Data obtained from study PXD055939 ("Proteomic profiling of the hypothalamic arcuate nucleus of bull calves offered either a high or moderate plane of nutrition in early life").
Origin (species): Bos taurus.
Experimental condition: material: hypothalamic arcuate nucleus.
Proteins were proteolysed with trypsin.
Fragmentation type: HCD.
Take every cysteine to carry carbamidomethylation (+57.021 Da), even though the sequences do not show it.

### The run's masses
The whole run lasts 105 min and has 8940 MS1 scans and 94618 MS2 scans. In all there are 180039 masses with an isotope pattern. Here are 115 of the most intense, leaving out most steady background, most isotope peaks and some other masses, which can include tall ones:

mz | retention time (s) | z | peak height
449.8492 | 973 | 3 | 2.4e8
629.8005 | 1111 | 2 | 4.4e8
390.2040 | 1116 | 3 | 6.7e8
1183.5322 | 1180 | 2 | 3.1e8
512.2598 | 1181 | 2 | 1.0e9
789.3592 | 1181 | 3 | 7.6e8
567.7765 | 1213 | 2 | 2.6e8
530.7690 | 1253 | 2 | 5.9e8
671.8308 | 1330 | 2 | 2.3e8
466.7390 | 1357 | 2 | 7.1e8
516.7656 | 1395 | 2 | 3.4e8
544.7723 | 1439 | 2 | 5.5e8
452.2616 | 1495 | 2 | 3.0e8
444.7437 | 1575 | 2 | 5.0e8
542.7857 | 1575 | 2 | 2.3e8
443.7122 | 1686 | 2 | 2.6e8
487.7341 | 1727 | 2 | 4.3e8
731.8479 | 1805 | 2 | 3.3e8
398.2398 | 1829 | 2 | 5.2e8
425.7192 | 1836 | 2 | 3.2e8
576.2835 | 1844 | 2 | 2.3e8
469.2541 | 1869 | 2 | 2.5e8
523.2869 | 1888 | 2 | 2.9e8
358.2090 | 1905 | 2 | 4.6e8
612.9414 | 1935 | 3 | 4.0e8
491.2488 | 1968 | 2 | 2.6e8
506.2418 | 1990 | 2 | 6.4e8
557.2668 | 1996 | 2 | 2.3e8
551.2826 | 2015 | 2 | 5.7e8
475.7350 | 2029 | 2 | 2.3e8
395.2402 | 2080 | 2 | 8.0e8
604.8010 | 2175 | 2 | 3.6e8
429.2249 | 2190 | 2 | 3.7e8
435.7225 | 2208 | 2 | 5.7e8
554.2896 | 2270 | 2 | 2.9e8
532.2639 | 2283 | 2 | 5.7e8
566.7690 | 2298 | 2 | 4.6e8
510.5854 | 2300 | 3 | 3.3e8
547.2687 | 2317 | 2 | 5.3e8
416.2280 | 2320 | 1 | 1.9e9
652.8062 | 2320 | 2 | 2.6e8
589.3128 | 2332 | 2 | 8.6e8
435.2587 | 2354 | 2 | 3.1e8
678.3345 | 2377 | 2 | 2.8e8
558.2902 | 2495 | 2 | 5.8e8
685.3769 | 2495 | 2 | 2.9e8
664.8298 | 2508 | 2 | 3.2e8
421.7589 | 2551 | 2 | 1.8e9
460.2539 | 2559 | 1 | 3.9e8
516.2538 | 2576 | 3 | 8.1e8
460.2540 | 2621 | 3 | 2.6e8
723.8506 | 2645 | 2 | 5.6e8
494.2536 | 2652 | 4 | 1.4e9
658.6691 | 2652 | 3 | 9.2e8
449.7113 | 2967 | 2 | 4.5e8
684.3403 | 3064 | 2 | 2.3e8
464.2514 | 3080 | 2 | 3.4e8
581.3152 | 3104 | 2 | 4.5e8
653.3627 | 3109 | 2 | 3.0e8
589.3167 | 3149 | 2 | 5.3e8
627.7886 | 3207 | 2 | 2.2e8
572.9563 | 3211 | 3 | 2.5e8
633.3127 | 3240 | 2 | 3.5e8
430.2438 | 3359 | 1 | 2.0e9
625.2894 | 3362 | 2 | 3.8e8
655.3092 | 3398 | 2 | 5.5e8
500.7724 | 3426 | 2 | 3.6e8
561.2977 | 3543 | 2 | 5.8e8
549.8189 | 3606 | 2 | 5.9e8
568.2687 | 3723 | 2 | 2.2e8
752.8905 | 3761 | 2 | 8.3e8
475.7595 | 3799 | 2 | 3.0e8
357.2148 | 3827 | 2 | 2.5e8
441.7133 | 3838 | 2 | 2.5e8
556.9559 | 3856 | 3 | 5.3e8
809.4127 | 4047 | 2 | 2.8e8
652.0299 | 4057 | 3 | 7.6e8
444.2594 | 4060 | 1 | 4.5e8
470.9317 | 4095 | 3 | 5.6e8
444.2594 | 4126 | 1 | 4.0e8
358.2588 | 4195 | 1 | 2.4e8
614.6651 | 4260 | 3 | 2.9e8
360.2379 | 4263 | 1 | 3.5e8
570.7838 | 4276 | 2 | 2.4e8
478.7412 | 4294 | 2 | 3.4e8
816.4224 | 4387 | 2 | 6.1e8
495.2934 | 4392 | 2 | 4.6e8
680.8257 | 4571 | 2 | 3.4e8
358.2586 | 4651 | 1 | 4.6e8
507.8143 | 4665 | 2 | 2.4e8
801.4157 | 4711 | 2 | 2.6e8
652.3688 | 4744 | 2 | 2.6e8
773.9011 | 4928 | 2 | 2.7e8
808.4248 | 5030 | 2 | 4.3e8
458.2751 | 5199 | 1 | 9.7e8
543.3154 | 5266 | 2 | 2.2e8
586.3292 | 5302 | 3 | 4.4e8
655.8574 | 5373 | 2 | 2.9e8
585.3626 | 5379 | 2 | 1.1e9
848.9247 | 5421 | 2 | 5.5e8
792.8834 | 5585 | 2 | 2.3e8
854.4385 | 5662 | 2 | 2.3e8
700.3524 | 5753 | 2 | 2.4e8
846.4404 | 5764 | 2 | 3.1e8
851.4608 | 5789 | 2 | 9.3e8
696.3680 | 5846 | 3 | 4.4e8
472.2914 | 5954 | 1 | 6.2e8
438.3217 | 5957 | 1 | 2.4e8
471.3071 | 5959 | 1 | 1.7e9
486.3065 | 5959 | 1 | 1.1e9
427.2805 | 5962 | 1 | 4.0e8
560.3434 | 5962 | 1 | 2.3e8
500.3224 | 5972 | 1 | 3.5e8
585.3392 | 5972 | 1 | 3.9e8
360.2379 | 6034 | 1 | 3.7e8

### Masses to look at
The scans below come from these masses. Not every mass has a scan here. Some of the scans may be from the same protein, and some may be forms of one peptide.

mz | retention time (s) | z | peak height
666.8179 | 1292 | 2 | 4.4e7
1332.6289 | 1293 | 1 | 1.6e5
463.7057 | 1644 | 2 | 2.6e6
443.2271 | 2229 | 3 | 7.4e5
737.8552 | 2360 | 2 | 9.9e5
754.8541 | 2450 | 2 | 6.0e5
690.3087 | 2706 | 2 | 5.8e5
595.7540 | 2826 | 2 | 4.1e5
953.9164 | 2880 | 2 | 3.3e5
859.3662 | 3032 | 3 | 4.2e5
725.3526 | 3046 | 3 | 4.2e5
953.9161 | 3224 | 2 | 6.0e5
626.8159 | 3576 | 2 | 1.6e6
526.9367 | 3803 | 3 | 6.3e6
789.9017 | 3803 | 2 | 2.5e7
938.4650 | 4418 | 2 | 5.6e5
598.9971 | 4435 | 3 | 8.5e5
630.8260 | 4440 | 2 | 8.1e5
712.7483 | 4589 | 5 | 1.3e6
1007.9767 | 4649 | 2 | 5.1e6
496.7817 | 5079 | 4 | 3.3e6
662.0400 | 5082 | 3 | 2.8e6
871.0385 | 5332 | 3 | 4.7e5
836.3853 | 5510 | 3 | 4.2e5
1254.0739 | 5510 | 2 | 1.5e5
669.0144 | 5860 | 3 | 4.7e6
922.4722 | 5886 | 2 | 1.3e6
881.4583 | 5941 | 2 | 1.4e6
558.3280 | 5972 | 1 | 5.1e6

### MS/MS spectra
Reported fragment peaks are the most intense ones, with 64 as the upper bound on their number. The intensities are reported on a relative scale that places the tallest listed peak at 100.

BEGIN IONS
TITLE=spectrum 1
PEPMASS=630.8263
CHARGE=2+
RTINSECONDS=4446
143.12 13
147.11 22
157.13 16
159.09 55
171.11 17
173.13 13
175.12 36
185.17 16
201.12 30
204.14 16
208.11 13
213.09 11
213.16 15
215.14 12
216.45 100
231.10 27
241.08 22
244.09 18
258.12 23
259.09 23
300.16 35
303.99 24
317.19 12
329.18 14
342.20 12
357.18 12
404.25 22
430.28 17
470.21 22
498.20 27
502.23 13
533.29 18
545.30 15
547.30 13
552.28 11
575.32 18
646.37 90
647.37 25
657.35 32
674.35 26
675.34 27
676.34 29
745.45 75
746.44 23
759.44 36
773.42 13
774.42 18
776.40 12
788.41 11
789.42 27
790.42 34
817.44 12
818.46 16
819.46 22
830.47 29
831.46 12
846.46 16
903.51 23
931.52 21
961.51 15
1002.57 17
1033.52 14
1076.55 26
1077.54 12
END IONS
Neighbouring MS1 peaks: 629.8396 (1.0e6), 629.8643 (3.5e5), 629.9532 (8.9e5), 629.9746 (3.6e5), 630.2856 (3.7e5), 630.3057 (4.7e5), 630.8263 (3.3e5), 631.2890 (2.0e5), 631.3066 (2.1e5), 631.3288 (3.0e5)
Labelled peaks:
147.11 → y1 +K
204.14 → y2 +G
404.25 → y4 +TV
533.29 → y5 +E
646.37 → y6 +L
745.45 → y7 +V
931.52 → y8 +W
1002.57 → y9 +A
259.09 → b2 +EE
241.08 → b2-H2O
498.20 → b4-H2O
231.10 → a2
342.20 → internal-VLE
159.09 → W immonium
Top candidate: EEAWVLETVGK
Estimated probability: 99%
Likely interfering peptide: LADMALALESAR, 2+, precursor 630.84. Ions: y1 175.12, b3 300.16, b5 502.23, y7 759.44, y8 830.47, y9 961.51, y10 1076.55

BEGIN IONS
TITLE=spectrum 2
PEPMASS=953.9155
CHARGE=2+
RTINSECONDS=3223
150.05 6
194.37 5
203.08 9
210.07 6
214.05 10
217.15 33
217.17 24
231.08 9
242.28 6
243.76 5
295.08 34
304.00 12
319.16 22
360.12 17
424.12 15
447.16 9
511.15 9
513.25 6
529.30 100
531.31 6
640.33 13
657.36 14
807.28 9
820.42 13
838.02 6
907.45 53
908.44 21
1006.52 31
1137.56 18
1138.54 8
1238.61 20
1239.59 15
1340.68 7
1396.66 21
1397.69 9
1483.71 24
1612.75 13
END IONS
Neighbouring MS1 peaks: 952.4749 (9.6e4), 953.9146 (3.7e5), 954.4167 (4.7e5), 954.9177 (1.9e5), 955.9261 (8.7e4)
Labelled peaks:
319.16 → y3 +GDK
529.30 → y5 +PL
657.36 → y6 +Q
820.42 → y7 +Y
907.45 → y8 +S
1006.52 → y9 +V
1137.56 → y10 +M
1238.61 → y11 +T
1483.71 → y14 +SGT
1612.75 → y15 +E
295.08 → b2 +M[Oxidation]M[Oxidation]
424.12 → b3 +E
511.15 → b4 +S
640.33 → y6-NH3
231.08 → b2-CH4SO
360.12 → b3-CH4SO
447.16 → b4-CH4SO
Top candidate: M[Oxidation]M[Oxidation]ESGTTMVSYQPLGDK
Estimated probability: 99%

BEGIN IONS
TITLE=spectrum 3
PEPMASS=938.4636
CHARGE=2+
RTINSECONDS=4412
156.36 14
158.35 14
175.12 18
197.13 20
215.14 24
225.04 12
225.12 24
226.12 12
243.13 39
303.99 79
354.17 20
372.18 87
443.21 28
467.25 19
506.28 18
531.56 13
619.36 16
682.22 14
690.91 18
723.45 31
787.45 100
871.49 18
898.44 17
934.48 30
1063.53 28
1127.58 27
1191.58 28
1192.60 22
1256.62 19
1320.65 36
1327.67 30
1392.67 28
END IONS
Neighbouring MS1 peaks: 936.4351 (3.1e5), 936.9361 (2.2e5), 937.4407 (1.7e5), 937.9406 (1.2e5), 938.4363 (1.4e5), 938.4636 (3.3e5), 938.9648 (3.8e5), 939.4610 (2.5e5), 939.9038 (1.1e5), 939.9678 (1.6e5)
Labelled peaks:
175.12 → y1 +R
506.28 → y4 +M[Oxidation]AL
619.36 → y5 +L
787.45 → y7 +PA
934.48 → y8 +M[Oxidation]
1063.53 → y9 +E
1191.58 → y10 +Q
1320.65 → y11 +E
243.13 → b2 +EI
372.18 → b3 +E
723.45 → y7-CH4SO
1127.58 → y10-CH4SO
1256.62 → y11-CH4SO
1327.67 → y12-CH4SO
225.12 → b2-H2O
354.17 → b3-H2O
467.25 → b4-H2O
215.14 → a2
443.21 → internal-EIAE
Top candidate: EIEIAEQEM[Oxidation]PALM[Oxidation]ALR
Estimated probability: 99%

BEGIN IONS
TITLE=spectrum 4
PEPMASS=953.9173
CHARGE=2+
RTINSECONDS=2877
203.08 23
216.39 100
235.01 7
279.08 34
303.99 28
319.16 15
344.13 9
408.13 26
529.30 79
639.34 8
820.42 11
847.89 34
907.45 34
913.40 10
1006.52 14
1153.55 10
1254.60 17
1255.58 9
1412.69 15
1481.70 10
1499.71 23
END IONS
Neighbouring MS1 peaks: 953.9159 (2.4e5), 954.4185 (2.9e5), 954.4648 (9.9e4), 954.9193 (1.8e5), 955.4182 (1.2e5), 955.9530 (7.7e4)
Same precursor as scan 2, but 6 min earlier. A modification may sit on another residue here, which would move the fragments between the two sites. The peaks in common include scan 2's y3, y5, y7, y8 and y9.
Labelled peaks:
319.16 → y3 +GDK
529.30 → y5 +PL
820.42 → y7 +YQ
907.45 → y8 +S
1006.52 → y9 +V
1153.55 → y10 +M[Oxidation]
1254.60 → y11 +T
1412.69 → y13 +GT
1499.71 → y14 +S
279.08 → b2 +MM[Oxidation]
408.13 → b3 +E
1481.70 → y14-H2O
344.13 → b3-CH4SO
Top candidate: MM[Oxidation]ESGTTM[Oxidation]VSYQPLGDK
Estimated probability: 55%
Also possible: M[Oxidation]MESGTTM[Oxidation]VSYQPLGDK [45%]

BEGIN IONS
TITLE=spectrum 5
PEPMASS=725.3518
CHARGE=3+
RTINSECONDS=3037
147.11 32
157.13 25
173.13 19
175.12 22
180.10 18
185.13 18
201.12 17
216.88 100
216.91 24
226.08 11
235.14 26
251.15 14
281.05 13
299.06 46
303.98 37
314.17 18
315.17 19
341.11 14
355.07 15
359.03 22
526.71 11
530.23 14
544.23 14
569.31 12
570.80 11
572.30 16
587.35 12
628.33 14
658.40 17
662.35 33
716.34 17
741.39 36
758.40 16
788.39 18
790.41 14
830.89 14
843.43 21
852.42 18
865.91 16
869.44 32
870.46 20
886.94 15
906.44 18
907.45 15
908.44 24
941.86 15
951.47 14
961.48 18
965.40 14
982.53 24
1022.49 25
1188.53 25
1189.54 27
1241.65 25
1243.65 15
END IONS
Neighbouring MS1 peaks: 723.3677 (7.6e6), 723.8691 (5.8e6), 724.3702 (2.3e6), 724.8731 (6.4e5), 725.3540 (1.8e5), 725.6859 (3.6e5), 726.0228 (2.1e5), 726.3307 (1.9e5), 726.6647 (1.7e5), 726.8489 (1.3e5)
Labelled peaks:
147.11 → y1 +K
741.39 → y6
869.44 → y7 +Q
982.53 → y8 +L
570.80 → y10(2+) +SA
1241.65 → y11 +T
865.91 → y15(2+)
201.12 → b2 +LS
852.42 → y7-NH3
662.35 → y12-NH3(2+)
173.13 → a2
Top candidate: LSNENM[Oxidation]EVTSALQSEQHIK
Estimated probability: 90%

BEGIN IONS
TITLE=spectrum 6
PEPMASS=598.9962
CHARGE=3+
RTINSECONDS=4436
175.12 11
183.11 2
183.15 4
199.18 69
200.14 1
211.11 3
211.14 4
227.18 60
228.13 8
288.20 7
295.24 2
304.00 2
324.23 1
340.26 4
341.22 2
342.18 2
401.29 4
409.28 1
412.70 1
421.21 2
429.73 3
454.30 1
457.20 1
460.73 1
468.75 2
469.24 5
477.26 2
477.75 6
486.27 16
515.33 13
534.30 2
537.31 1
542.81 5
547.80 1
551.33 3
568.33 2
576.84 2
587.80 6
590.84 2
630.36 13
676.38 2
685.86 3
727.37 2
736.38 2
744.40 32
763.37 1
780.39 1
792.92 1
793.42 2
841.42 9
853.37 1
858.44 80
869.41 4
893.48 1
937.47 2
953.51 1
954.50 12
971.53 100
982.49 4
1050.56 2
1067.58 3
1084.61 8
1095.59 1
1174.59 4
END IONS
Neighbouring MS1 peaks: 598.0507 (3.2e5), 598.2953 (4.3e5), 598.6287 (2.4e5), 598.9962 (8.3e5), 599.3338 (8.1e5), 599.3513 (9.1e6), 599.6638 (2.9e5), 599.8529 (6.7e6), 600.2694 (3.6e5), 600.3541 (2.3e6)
Labelled peaks:
676.38 → y5
1174.59 → y10
587.80 → y10(2+)
685.86 → y12(2+) +PV
736.38 → y13(2+) +T
792.92 → y14(2+) +L
211.14 → b2 +PL
324.23 → b3 +L
727.37 → y13-H2O(2+)
183.15 → a2
793.42 → y14(2+) iso1
Top candidate: PLLTPVPASENPFREK
Estimated probability: 40%

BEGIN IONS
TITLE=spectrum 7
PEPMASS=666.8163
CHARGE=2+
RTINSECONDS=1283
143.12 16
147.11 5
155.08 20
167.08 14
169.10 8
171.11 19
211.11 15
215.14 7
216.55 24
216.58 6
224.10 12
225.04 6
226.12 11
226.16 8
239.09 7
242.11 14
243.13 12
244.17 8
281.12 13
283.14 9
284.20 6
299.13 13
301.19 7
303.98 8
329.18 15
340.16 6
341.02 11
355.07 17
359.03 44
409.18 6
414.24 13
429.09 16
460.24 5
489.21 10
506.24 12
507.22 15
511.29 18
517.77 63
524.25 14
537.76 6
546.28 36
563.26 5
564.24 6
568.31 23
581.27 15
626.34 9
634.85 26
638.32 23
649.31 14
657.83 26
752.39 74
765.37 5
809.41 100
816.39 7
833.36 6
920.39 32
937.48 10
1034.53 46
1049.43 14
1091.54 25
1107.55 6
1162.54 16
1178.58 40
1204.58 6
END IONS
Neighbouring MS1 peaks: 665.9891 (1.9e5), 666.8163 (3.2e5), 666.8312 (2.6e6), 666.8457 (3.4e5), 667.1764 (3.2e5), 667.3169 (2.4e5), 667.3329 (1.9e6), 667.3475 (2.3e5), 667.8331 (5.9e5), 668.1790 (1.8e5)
Labelled peaks:
147.11 → y1 +K
833.36 → y7
920.39 → y8 +S
1049.43 → y9 +E
171.11 → b2 +AV
284.20 → b3 +L
143.12 → a2
Top candidate: AVLESDEEQGQK
Estimated probability: 90%

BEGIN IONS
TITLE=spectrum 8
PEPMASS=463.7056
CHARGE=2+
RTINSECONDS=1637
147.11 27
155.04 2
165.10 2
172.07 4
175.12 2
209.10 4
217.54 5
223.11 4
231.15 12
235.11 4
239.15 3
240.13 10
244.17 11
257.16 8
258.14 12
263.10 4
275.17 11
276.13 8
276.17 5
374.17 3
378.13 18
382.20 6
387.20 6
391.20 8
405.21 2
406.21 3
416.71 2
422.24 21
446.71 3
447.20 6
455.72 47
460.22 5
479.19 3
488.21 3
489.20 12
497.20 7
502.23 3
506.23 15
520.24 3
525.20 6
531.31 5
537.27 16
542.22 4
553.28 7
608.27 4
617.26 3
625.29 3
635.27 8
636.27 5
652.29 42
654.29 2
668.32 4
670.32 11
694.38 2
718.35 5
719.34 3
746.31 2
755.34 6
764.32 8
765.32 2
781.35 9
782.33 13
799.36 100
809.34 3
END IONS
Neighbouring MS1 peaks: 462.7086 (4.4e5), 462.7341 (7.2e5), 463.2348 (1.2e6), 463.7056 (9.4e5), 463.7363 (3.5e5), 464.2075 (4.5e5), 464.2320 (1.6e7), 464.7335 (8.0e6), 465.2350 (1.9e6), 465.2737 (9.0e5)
Labelled peaks:
147.11 → y1 +K
406.21 → y3 +CV
553.28 → y4 +F
755.34 → y6 +SD
172.07 → b2 +GN
155.04 → b2-NH3
Top candidate: GNSDFCVK
Estimated probability: 90%
Likely interfering peptide: KFDDFQK, 2+, precursor 464.23. Ions: y2 275.17, b2 276.17, y3 422.24, b4 506.23, y4 537.27, y5 652.29, b6 781.35, y6 799.36

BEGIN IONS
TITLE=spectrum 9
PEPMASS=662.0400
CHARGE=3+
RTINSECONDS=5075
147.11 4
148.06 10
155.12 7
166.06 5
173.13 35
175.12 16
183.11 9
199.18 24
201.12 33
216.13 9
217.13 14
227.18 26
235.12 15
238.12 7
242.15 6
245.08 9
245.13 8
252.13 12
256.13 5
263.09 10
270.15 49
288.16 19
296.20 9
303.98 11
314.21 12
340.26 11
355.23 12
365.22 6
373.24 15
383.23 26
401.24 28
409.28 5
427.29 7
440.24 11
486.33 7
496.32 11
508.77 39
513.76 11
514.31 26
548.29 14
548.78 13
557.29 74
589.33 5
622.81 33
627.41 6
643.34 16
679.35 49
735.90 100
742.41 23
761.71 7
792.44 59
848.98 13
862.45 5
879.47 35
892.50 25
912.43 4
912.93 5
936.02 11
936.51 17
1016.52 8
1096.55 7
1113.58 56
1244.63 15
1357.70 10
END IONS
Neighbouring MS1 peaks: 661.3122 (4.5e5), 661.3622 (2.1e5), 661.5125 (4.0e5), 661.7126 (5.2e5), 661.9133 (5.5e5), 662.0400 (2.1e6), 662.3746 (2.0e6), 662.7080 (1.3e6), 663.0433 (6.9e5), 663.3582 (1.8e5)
Labelled peaks:
175.12 → y1 +R
643.34 → y5
742.41 → y6 +V
879.47 → y7 +H
440.24 → y7(2+)
1016.52 → y8 +H
508.77 → y8(2+)
1113.58 → y9 +P
557.29 → y9(2+)
1244.63 → y10 +M
622.81 → y10(2+)
1357.70 → y11 +I
679.35 → y11(2+)
792.44 → y13(2+) +II
848.98 → y14(2+) +L
892.50 → y15(2+) +S
936.02 → y16(2+) +S
201.12 → b2 +LS
288.16 → b3 +S
401.24 → b4 +L
627.41 → b6 +II
1096.55 → y9-NH3
548.29 → y9-H2O(2+)
548.78 → y9-NH3(2+)
183.11 → b2-H2O
270.15 → b3-H2O
383.23 → b4-H2O
496.32 → b5-H2O
173.13 → a2
373.24 → a4
199.18 → internal-LI-CO
227.18 → internal-LI
235.12 → internal-PH
245.13 → internal-IM
296.20 → internal-SLI-H2O
314.21 → internal-SLI
340.26 → internal-LII
427.29 → internal-SLII
936.51 → y16(2+) iso1
Top candidate: LSSLIIIMPHHVEPLER
Estimated probability: 99%

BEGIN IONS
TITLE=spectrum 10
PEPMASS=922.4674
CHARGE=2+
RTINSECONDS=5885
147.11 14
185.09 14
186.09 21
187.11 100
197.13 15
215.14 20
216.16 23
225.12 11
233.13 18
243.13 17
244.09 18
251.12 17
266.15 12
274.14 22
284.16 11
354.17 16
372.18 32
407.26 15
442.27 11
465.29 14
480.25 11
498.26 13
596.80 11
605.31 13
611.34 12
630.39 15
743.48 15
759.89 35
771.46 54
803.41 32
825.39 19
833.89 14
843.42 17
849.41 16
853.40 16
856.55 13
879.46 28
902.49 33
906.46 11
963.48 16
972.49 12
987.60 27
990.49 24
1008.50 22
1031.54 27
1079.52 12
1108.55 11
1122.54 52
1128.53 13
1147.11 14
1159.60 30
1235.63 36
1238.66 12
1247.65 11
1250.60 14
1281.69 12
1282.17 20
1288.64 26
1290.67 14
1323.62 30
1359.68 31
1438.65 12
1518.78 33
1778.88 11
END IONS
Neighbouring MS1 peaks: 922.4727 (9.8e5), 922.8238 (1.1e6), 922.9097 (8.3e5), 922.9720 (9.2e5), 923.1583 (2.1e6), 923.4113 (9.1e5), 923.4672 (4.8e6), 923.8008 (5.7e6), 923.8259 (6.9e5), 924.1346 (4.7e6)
Relative to scan 3, this peptide measures about 31.99 Da lighter. Shared peaks include that scan's b2 and b3. Shifted by that mass: that scan's y8 to 902.49, y9 to 1031.54, y10 to 1159.60, y11 to 1288.64.
Labelled peaks:
771.46 → y7
902.49 → y8 +M
1031.54 → y9 +E
1159.60 → y10 +Q
1288.64 → y11 +E
1359.68 → y12 +A
243.13 → b2 +EI
372.18 → b3 +E
225.12 → b2-H2O
354.17 → b3-H2O
215.14 → a2
Top candidate: EIEIAEQEMPALMALR
Estimated probability: 99%

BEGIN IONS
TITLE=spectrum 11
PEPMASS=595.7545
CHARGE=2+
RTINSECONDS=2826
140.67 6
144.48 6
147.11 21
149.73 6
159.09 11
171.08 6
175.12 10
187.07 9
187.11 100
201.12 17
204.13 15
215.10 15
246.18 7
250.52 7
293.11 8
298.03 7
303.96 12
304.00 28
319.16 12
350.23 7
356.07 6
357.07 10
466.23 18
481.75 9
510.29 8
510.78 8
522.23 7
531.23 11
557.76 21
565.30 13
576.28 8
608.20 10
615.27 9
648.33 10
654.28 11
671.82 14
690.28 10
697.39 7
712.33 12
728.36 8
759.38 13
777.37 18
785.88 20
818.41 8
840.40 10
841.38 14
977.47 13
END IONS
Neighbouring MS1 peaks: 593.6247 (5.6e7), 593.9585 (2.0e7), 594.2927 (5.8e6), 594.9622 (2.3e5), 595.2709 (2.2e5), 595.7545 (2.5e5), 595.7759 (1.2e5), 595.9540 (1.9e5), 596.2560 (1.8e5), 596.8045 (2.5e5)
Labelled peaks:
147.11 → y1 +K
204.13 → y2 +G
319.16 → y3 +D
466.23 → y4 +F
565.30 → y5 +V
712.33 → y6 +M[Oxidation]
841.38 → y7 +E
531.23 → y9(2+) +GY
187.07 → b2 +EG
187.11 → y2-NH3
522.23 → y9-H2O(2+)
608.20 → b5-H2O
Top candidate: EGYEM[Oxidation]VFDGK
Estimated probability: 99%

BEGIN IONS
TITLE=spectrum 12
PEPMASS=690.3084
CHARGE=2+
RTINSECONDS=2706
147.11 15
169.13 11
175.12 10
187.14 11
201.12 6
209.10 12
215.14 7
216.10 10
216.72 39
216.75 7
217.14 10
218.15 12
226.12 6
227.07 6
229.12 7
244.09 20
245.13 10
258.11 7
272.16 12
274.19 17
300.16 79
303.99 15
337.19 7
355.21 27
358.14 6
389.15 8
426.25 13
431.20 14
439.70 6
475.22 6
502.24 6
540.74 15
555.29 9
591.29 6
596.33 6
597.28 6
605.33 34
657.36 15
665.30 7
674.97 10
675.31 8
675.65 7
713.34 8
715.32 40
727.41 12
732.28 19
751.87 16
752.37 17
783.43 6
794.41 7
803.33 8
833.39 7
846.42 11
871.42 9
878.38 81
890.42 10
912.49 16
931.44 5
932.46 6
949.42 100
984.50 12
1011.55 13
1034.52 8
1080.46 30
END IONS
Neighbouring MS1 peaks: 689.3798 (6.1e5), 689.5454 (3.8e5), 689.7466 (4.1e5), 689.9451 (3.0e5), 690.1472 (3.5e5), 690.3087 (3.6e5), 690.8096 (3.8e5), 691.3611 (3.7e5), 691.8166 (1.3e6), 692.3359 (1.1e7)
Labelled peaks:
147.11 → y1 +K
218.15 → y2 +A
355.21 → y3 +H
426.25 → y4 +A
555.29 → y5 +E
715.32 → y6 +C
878.38 → y7 +Y
439.70 → y7(2+)
949.42 → y8 +A
475.22 → y8(2+)
1080.46 → y9 +M
540.74 → y9(2+)
597.28 → y10(2+) +L
300.16 → b3 +ADL
431.20 → b4 +M
502.24 → b5 +A
665.30 → b6 +Y
201.12 → y2-NH3
272.16 → a3
209.10 → internal-AH
217.14 → internal-LM-CO
229.12 → internal-DL
245.13 → internal-LM
Top candidate: ADLMAYCEAHAK
Estimated probability: 99%

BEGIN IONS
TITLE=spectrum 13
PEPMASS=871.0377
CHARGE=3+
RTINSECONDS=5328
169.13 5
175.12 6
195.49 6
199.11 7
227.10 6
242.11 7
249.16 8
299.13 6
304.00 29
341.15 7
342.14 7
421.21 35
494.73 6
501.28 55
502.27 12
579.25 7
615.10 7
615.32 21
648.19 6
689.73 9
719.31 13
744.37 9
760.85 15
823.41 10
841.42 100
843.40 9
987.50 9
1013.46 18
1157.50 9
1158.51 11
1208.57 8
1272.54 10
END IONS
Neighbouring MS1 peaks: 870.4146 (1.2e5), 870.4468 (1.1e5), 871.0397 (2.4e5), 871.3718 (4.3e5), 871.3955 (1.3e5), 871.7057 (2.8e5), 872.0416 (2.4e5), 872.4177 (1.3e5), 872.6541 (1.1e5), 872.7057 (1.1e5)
Labelled peaks:
175.12 → y1 +R
501.28 → y5
615.32 → y6 +N
744.37 → y7 +E
841.42 → y8 +P
421.21 → y8(2+)
1013.46 → y10 +GD
1272.54 → y13 +DGS
823.41 → y8-H2O
199.11 → internal-PE-CO
227.10 → internal-PE
242.11 → internal-SPG
299.13 → internal-PGSG
341.15 → internal-PEN
Top candidate: [Acetyl]-ASPGSGFWSFGSEDGSGDPENPGTAR
Estimated probability: 90%

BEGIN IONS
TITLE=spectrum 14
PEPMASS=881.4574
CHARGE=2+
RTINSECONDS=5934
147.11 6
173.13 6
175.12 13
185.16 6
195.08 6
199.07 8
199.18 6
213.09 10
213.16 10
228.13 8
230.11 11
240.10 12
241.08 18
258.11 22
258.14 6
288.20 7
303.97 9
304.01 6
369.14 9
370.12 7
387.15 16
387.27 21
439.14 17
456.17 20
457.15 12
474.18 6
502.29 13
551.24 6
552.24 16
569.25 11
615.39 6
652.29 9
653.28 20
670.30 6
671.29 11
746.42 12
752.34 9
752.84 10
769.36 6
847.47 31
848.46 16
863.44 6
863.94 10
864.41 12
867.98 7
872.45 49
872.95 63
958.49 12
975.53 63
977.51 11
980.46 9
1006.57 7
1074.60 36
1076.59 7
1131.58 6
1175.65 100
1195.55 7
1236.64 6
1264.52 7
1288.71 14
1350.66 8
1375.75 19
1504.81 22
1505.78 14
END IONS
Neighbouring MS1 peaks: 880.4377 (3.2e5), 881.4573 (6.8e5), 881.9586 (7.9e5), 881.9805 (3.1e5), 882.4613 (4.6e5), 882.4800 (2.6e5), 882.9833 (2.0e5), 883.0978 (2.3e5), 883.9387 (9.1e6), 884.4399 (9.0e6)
Labelled peaks:
175.12 → y1 +R
288.20 → y2 +L
387.27 → y3 +V
502.29 → y4 +D
615.39 → y5 +I
746.42 → y6 +M
847.47 → y7 +T
975.53 → y8 +Q
1074.60 → y9 +V
1175.65 → y10 +T
1288.71 → y11 +I
1375.75 → y12 +S
1504.81 → y13 +E
258.11 → b2 +QE
387.15 → b3 +E
474.18 → b4 +S
958.49 → y8-NH3
240.10 → b2-H2O
241.08 → b2-NH3
369.14 → b3-H2O
370.12 → b3-NH3
456.17 → b4-H2O
457.15 → b4-NH3
569.25 → b5-H2O
670.30 → b6-H2O
671.29 → b6-NH3
769.36 → b7-H2O
230.11 → a2
872.45 → prec-H2O(2+)
872.95 → prec-NH3(2+)
185.16 → internal-VL-CO
213.16 → internal-VL
228.13 → internal-VQ
Top candidate: QEESITVQTMIDVLR
Estimated probability: 99%

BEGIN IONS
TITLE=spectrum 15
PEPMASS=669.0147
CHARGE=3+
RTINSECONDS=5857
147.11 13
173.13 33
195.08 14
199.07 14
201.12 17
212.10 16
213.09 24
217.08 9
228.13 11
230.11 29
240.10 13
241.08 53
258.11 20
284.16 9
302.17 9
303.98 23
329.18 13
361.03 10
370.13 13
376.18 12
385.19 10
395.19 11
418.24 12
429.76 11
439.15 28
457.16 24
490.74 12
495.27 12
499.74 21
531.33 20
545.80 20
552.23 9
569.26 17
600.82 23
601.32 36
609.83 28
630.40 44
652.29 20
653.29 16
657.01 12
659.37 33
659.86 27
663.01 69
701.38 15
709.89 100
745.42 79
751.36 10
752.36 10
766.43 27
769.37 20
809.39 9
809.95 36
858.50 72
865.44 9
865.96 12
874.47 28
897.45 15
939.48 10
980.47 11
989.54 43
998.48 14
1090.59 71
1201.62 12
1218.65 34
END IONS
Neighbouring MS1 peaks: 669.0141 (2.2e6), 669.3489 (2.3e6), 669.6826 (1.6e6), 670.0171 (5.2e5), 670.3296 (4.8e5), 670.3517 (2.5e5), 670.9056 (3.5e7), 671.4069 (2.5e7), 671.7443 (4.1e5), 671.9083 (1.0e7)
Compared with scan 14, the neutral mass is about 243.12 Da heavier. The peaks in common include scan 14's b2. Moved by the same mass: that scan's y1 to 418.24 (y3 here), y2 to 531.33 (y4 here), y3 to 630.40 (y5 here), y4 to 745.42 (y6 here), y5 to 858.50 (y7 here).
Labelled peaks:
147.11 → y1 +K
418.24 → y3 +RD
531.33 → y4 +L
630.40 → y5 +V
745.42 → y6 +D
858.50 → y7 +I
429.76 → y7(2+)
989.54 → y8 +M
495.27 → y8(2+)
1090.59 → y9 +T
545.80 → y9(2+)
1218.65 → y10 +Q
609.83 → y10(2+)
659.37 → y11(2+) +V
709.89 → y12(2+) +T
766.43 → y13(2+) +I
809.95 → y14(2+) +S
874.47 → y15(2+) +E
258.11 → b2 +QE
1201.62 → y10-NH3
600.82 → y10-H2O(2+)
601.32 → y10-NH3(2+)
701.38 → y12-NH3(2+)
865.96 → y15-NH3(2+)
240.10 → b2-H2O
241.08 → b2-NH3
370.13 → b3-NH3
457.16 → b4-NH3
569.26 → b5-H2O
769.37 → b7-H2O
998.48 → b9-H2O
230.11 → a2
663.01 → prec-H2O(3+)
173.13 → internal-SI-CO
199.07 → internal-ES-H2O
201.12 → internal-SI
217.08 → internal-ES
228.13 → internal-VQ
284.16 → internal-SIT-H2O
302.17 → internal-SIT
329.18 → internal-TVQ
Top candidate: QEESITVQTMIDVLRDK
Estimated probability: 99%

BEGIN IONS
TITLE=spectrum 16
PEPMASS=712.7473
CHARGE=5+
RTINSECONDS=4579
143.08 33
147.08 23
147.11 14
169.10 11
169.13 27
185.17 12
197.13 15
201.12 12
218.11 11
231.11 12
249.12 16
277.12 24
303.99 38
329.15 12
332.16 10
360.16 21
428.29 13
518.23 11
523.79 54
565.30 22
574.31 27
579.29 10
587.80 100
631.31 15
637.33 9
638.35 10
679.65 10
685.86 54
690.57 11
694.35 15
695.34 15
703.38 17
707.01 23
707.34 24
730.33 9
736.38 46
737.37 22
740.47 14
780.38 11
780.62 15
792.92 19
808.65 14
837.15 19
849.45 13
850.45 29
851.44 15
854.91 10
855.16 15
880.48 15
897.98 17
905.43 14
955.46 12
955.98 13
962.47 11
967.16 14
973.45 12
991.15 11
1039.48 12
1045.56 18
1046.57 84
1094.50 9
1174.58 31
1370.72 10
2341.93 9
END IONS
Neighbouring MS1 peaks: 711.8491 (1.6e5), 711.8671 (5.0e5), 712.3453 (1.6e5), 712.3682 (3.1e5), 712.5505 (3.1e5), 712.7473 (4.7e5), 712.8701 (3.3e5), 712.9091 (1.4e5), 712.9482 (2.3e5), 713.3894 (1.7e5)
Labelled peaks:
147.11 → y1 +K
1174.58 → y10
587.80 → y10(2+)
637.33 → y11(2+) +V
1370.72 → y12 +P
685.86 → y12(2+)
736.38 → y13(2+) +T
792.92 → y14(2+) +L
897.98 → y16(2+) +PL
143.08 → b2 +AA
329.15 → b4 +AD
1094.50 → b20(2+)
332.16 → internal-LM[Oxidation]A
Top candidate: AAADLM[Oxidation]AYCEAHAKEDPLLTPVPASENPFREK with an M+2 precursor
Estimated probability: 90%

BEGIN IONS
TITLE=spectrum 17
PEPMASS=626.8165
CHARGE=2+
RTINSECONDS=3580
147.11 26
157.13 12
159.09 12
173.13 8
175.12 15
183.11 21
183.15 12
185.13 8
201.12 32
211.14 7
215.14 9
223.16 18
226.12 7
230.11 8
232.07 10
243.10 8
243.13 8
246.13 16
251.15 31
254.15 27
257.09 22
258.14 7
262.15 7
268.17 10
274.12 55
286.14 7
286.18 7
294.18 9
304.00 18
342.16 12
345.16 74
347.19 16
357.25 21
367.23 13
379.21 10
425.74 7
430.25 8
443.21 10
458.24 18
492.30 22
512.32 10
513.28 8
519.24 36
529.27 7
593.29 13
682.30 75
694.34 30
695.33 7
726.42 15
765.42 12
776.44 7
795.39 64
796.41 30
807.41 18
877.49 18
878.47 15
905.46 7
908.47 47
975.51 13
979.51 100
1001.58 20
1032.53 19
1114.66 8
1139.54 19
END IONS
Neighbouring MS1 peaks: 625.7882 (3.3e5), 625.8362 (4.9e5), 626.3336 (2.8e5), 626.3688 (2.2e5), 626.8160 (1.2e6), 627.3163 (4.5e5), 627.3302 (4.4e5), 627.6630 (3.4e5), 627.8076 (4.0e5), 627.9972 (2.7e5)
Labelled peaks:
147.11 → y1 +K
347.19 → y3 +AE
519.24 → y5 +GD
682.30 → y6 +Y
795.39 → y7 +L
908.47 → y8 +L
979.51 → y9 +A
1139.54 → y10 +C
274.12 → b2 +LC
345.16 → b3 +A
458.24 → b4 +L
258.14 → y2-H2O
246.13 → a2
430.25 → a4
157.13 → internal-AL-CO
185.13 → internal-AL
232.07 → internal-CA
Top candidate: LCALLYGDAEK
Estimated probability: 99%

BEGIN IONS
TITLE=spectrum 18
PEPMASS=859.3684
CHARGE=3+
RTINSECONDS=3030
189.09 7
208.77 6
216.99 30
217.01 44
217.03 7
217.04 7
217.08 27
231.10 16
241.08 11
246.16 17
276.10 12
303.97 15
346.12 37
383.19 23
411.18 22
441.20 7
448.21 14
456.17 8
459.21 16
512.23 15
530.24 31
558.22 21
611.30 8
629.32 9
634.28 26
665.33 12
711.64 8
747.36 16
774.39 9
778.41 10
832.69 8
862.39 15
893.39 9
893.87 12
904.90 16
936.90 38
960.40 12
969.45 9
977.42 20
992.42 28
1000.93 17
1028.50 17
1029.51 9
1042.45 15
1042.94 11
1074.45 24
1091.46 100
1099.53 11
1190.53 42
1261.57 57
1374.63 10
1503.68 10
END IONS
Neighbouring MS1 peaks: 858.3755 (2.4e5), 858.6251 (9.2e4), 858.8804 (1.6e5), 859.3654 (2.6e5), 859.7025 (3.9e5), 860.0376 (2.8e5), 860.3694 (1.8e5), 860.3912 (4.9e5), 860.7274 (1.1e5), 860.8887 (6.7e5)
Labelled peaks:
665.33 → y5
778.41 → y6 +L
1028.50 → y8 +SY
1099.53 → y9 +A
893.39 → y14(2+)
936.90 → y15(2+) +S
1000.93 → y16(2+) +Q
1074.45 → y17(2+) +M[Oxidation]
904.90 → y15-CH4SO(2+)
992.42 → y16-NH3(2+)
1042.45 → y17-CH4SO(2+)
241.08 → b2-H2O
411.18 → b4-H2O
512.23 → b5-CH4SO
558.22 → b5-H2O
231.10 → a2
Top candidate: EEGLM[Oxidation]QSCNQM[Oxidation]HASYLFQQDK
Estimated probability: 90%

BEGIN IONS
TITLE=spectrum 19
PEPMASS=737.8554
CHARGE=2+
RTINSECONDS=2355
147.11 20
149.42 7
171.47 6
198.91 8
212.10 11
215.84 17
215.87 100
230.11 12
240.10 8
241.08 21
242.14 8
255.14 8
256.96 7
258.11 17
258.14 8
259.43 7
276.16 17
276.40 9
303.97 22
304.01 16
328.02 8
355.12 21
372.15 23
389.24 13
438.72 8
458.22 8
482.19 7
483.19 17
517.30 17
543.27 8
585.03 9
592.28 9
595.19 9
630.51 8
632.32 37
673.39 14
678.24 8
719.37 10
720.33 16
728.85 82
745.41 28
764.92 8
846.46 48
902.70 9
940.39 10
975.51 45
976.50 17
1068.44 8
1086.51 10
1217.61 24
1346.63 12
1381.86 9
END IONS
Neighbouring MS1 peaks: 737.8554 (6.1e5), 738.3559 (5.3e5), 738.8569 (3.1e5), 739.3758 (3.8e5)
Labelled peaks:
147.11 → y1 +K
276.16 → y2 +E
389.24 → y3 +L
517.30 → y4 +Q
632.32 → y5 +D
745.41 → y6 +L
846.46 → y7 +T
975.51 → y8 +E
1217.61 → y10 +NQ
1346.63 → y11 +E
258.11 → b2 +QE
372.15 → b3 +N
258.14 → y2-H2O
1086.51 → y9-NH3
543.27 → y9-H2O(2+)
240.10 → b2-H2O
241.08 → b2-NH3
355.12 → b3-NH3
482.19 → b4-H2O
483.19 → b4-NH3
940.39 → b8-H2O
1068.44 → b9-H2O
230.11 → a2
728.85 → prec-H2O(2+)
458.22 → internal-TLDQ
Top candidate: QENQETLDQLEK
Estimated probability: 99%

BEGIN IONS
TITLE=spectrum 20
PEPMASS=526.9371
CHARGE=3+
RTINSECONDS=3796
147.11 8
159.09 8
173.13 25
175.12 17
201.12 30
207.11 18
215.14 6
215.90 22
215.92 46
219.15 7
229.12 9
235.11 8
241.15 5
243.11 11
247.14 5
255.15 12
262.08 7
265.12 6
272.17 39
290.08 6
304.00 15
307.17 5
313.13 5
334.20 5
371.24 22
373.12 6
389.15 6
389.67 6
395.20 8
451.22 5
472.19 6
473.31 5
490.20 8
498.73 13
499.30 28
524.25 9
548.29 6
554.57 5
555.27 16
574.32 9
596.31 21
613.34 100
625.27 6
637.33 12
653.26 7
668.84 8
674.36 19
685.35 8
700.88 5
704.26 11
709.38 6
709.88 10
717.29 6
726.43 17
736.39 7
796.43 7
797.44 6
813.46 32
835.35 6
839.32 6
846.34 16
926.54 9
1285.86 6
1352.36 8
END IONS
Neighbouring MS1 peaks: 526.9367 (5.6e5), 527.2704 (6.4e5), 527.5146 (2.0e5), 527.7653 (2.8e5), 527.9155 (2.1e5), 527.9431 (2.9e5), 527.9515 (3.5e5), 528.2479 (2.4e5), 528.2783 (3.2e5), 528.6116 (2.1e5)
Labelled peaks:
175.12 → y1 +R
272.17 → y2 +P
371.24 → y3 +V
499.30 → y4 +Q
613.34 → y5 +N
307.17 → y5(2+)
726.43 → y6 +I
813.46 → y7 +S
926.54 → y8 +I
229.12 → b2 +VE
389.15 → b3 +C
490.20 → b4 +T
653.26 → b5 +Y
255.15 → y2-NH3
596.31 → y5-NH3
796.43 → y7-NH3
201.12 → a2
625.27 → a5
243.11 → internal-NQ
262.08 → internal-CT
265.12 → internal-TY
290.08 → internal-EC
Top candidate: VECTYISINQVPR
Estimated probability: 99%

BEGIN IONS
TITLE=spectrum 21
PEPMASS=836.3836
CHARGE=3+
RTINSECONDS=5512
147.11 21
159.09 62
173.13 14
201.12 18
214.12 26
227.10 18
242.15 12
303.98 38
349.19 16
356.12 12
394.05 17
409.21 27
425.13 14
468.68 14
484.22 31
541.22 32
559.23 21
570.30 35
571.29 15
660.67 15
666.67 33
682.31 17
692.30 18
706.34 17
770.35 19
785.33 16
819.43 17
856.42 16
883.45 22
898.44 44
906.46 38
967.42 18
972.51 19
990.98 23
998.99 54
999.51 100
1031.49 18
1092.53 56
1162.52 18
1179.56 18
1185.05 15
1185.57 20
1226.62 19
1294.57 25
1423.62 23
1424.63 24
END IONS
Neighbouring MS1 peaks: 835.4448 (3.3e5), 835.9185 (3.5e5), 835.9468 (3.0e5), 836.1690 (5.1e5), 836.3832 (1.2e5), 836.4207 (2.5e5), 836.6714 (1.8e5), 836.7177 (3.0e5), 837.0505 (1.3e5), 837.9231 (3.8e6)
Labelled peaks:
147.11 → y1 +K
349.19 → y3 +MA
706.34 → y6 +EDL
819.43 → y7 +L
906.46 → y8 +S
1092.53 → y10 +GE
1179.56 → y11 +S
1294.57 → y12 +D
1423.62 → y13 +E
559.23 → b5
785.33 → b7 +PE
201.12 → y2-NH3
1162.52 → y11-NH3
541.22 → b5-H2O
967.42 → b9-H2O
1424.63 → y13 iso1
Top candidate: QEDSVPEVTVEDSGESLEDLMAK
Estimated probability: 99%

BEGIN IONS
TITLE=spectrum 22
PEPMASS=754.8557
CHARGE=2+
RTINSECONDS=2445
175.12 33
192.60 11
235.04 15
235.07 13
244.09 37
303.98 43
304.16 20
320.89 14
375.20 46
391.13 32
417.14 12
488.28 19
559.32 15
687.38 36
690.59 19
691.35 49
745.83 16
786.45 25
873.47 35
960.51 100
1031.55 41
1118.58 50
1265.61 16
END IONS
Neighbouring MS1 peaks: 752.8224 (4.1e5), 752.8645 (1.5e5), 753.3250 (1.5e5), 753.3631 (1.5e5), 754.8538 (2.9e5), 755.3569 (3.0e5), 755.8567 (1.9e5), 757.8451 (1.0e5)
Labelled peaks:
175.12 → y1 +R
304.16 → y2 +E
375.20 → y3 +A
488.28 → y4 +L
559.32 → y5 +A
687.38 → y6 +Q
786.45 → y7 +V
873.47 → y8 +S
960.51 → y9 +S
1031.55 → y10 +A
1118.58 → y11 +S
1265.61 → y12 +M[Oxidation]
244.09 → b2 +DQ
391.13 → b3 +M[Oxidation]
235.07 → internal-M[Oxidation]S
Top candidate: DQM[Oxidation]SASSVQALAER
Estimated probability: 99%

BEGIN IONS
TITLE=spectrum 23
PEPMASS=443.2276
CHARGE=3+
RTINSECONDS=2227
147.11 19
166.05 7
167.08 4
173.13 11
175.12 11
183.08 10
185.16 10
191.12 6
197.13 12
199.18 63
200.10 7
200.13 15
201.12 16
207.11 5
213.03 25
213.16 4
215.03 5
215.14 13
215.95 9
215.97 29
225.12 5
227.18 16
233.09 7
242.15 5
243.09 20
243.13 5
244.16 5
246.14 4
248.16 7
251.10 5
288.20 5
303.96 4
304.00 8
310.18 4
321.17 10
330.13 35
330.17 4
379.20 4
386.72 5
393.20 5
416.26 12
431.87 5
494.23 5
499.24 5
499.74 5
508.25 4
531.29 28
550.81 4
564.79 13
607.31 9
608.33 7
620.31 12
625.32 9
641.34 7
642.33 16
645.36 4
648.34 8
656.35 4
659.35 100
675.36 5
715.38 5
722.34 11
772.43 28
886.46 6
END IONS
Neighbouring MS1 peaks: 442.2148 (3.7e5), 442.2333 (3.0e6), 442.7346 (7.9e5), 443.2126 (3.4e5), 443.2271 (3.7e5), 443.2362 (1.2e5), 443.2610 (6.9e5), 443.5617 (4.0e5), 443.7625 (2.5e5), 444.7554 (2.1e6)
Labelled peaks:
147.11 → y1 +K
648.34 → y5
393.20 → y6(2+) +H
508.25 → y8(2+) +ET
564.79 → y9(2+) +L
200.10 → b2 +AQ
499.24 → y8-H2O(2+)
620.31 → y10-NH3(2+)
183.08 → b2-NH3
499.74 → y8-H2O(2+) iso1
Top candidate: AQLETHMEQLK
Estimated probability: 90%
Likely interfering peptide: YDIDMTK, 2+, precursor 443.20. Ions: y2 248.16, y3 379.20, y4 494.23, y5 607.31, y6 722.34

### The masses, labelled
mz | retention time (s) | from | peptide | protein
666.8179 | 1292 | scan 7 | AVLESDEEQGQK | SCRN1
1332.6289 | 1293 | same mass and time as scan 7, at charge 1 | AVLESDEEQGQK | SCRN1
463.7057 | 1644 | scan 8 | GNSDFCVK | AHCYL2
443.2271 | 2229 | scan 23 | AQLETHMEQLK | GOLGA2
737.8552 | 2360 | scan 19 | QENQETLDQLEK | GOLGA2
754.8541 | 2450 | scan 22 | DQM[Oxidation]SASSVQALAER | STX6
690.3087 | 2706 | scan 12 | ADLMAYCEAHAK | GNG2
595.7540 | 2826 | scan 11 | EGYEM[Oxidation]VFDGK | GAD2
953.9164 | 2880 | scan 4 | MM[Oxidation]ESGTTM[Oxidation]VSYQPLGDK (site uncertain) | GAD2
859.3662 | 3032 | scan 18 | EEGLM[Oxidation]QSCNQM[Oxidation]HASYLFQQDK | GAD2
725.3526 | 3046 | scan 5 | LSNENM[Oxidation]EVTSALQSEQHIK | GOLGA2
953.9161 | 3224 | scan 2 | M[Oxidation]M[Oxidation]ESGTTMVSYQPLGDK | GAD2
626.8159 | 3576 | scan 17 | LCALLYGDAEK | GAD2
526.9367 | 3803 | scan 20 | VECTYISINQVPR | SCRN1
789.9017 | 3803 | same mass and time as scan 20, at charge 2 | VECTYISINQVPR | SCRN1
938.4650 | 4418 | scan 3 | EIEIAEQEM[Oxidation]PALM[Oxidation]ALR | AHCYL2
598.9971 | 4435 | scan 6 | PLLTPVPASENPFREK (only a guess) | GNG2, if the peptide is right
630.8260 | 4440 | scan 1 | EEAWVLETVGK | SCRN1
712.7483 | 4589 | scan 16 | AAADLM[Oxidation]AYCEAHAKEDPLLTPVPASENPFREK with an M+2 precursor | GNG2
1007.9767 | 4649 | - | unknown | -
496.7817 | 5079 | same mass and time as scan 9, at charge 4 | LSSLIIIMPHHVEPLER | SERPINH1
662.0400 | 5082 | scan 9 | LSSLIIIMPHHVEPLER | SERPINH1
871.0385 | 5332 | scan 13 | [Acetyl]-ASPGSGFWSFGSEDGSGDPENPGTAR | GAD2
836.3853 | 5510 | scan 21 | QEDSVPEVTVEDSGESLEDLMAK | UBA5
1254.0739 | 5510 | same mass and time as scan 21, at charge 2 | QEDSVPEVTVEDSGESLEDLMAK | UBA5
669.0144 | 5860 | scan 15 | QEESITVQTMIDVLRDK | SCRN1
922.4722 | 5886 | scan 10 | EIEIAEQEMPALMALR | AHCYL2
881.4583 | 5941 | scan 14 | QEESITVQTMIDVLR | SCRN1
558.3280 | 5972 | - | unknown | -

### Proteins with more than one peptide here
- Scans 1, 7, 14, 15 and 20: 5 peptides of Secernin-1 (SCRN1, P83939). These scans cover residues 52-64, 163-173, 245-261 and 356-367 of its 414 residues.
- Scans 2, 4, 11, 13, 17 and 18: 5 peptides of Glutamate decarboxylase 2 (GAD2, F1N6X2). These scans cover residues 2-27, 44-54, 411-431, 489-498 and 537-553 of its 585 residues.
- Scans 3, 8 and 10: 2 peptides of Adenosylhomocysteinase 3 (AHCYL2, A6QLP2). These scans cover residues 182-189 and 200-215 of its 611 residues.
- Scans 5, 19 and 23: 3 peptides of Golgin A2 (GOLGA2, A0A3Q1LTM9). These scans cover residues 219-230, 406-416 and 592-610 of its 1032 residues.
- Scans 12 and 16: 2 peptides of Guanine nucleotide-binding protein G(I)/G(S)/G(O) subunit gamma-2 (GNG2, P63212). These scans cover residues 33-64 of its 71 residues. Scan 6 may belong here too.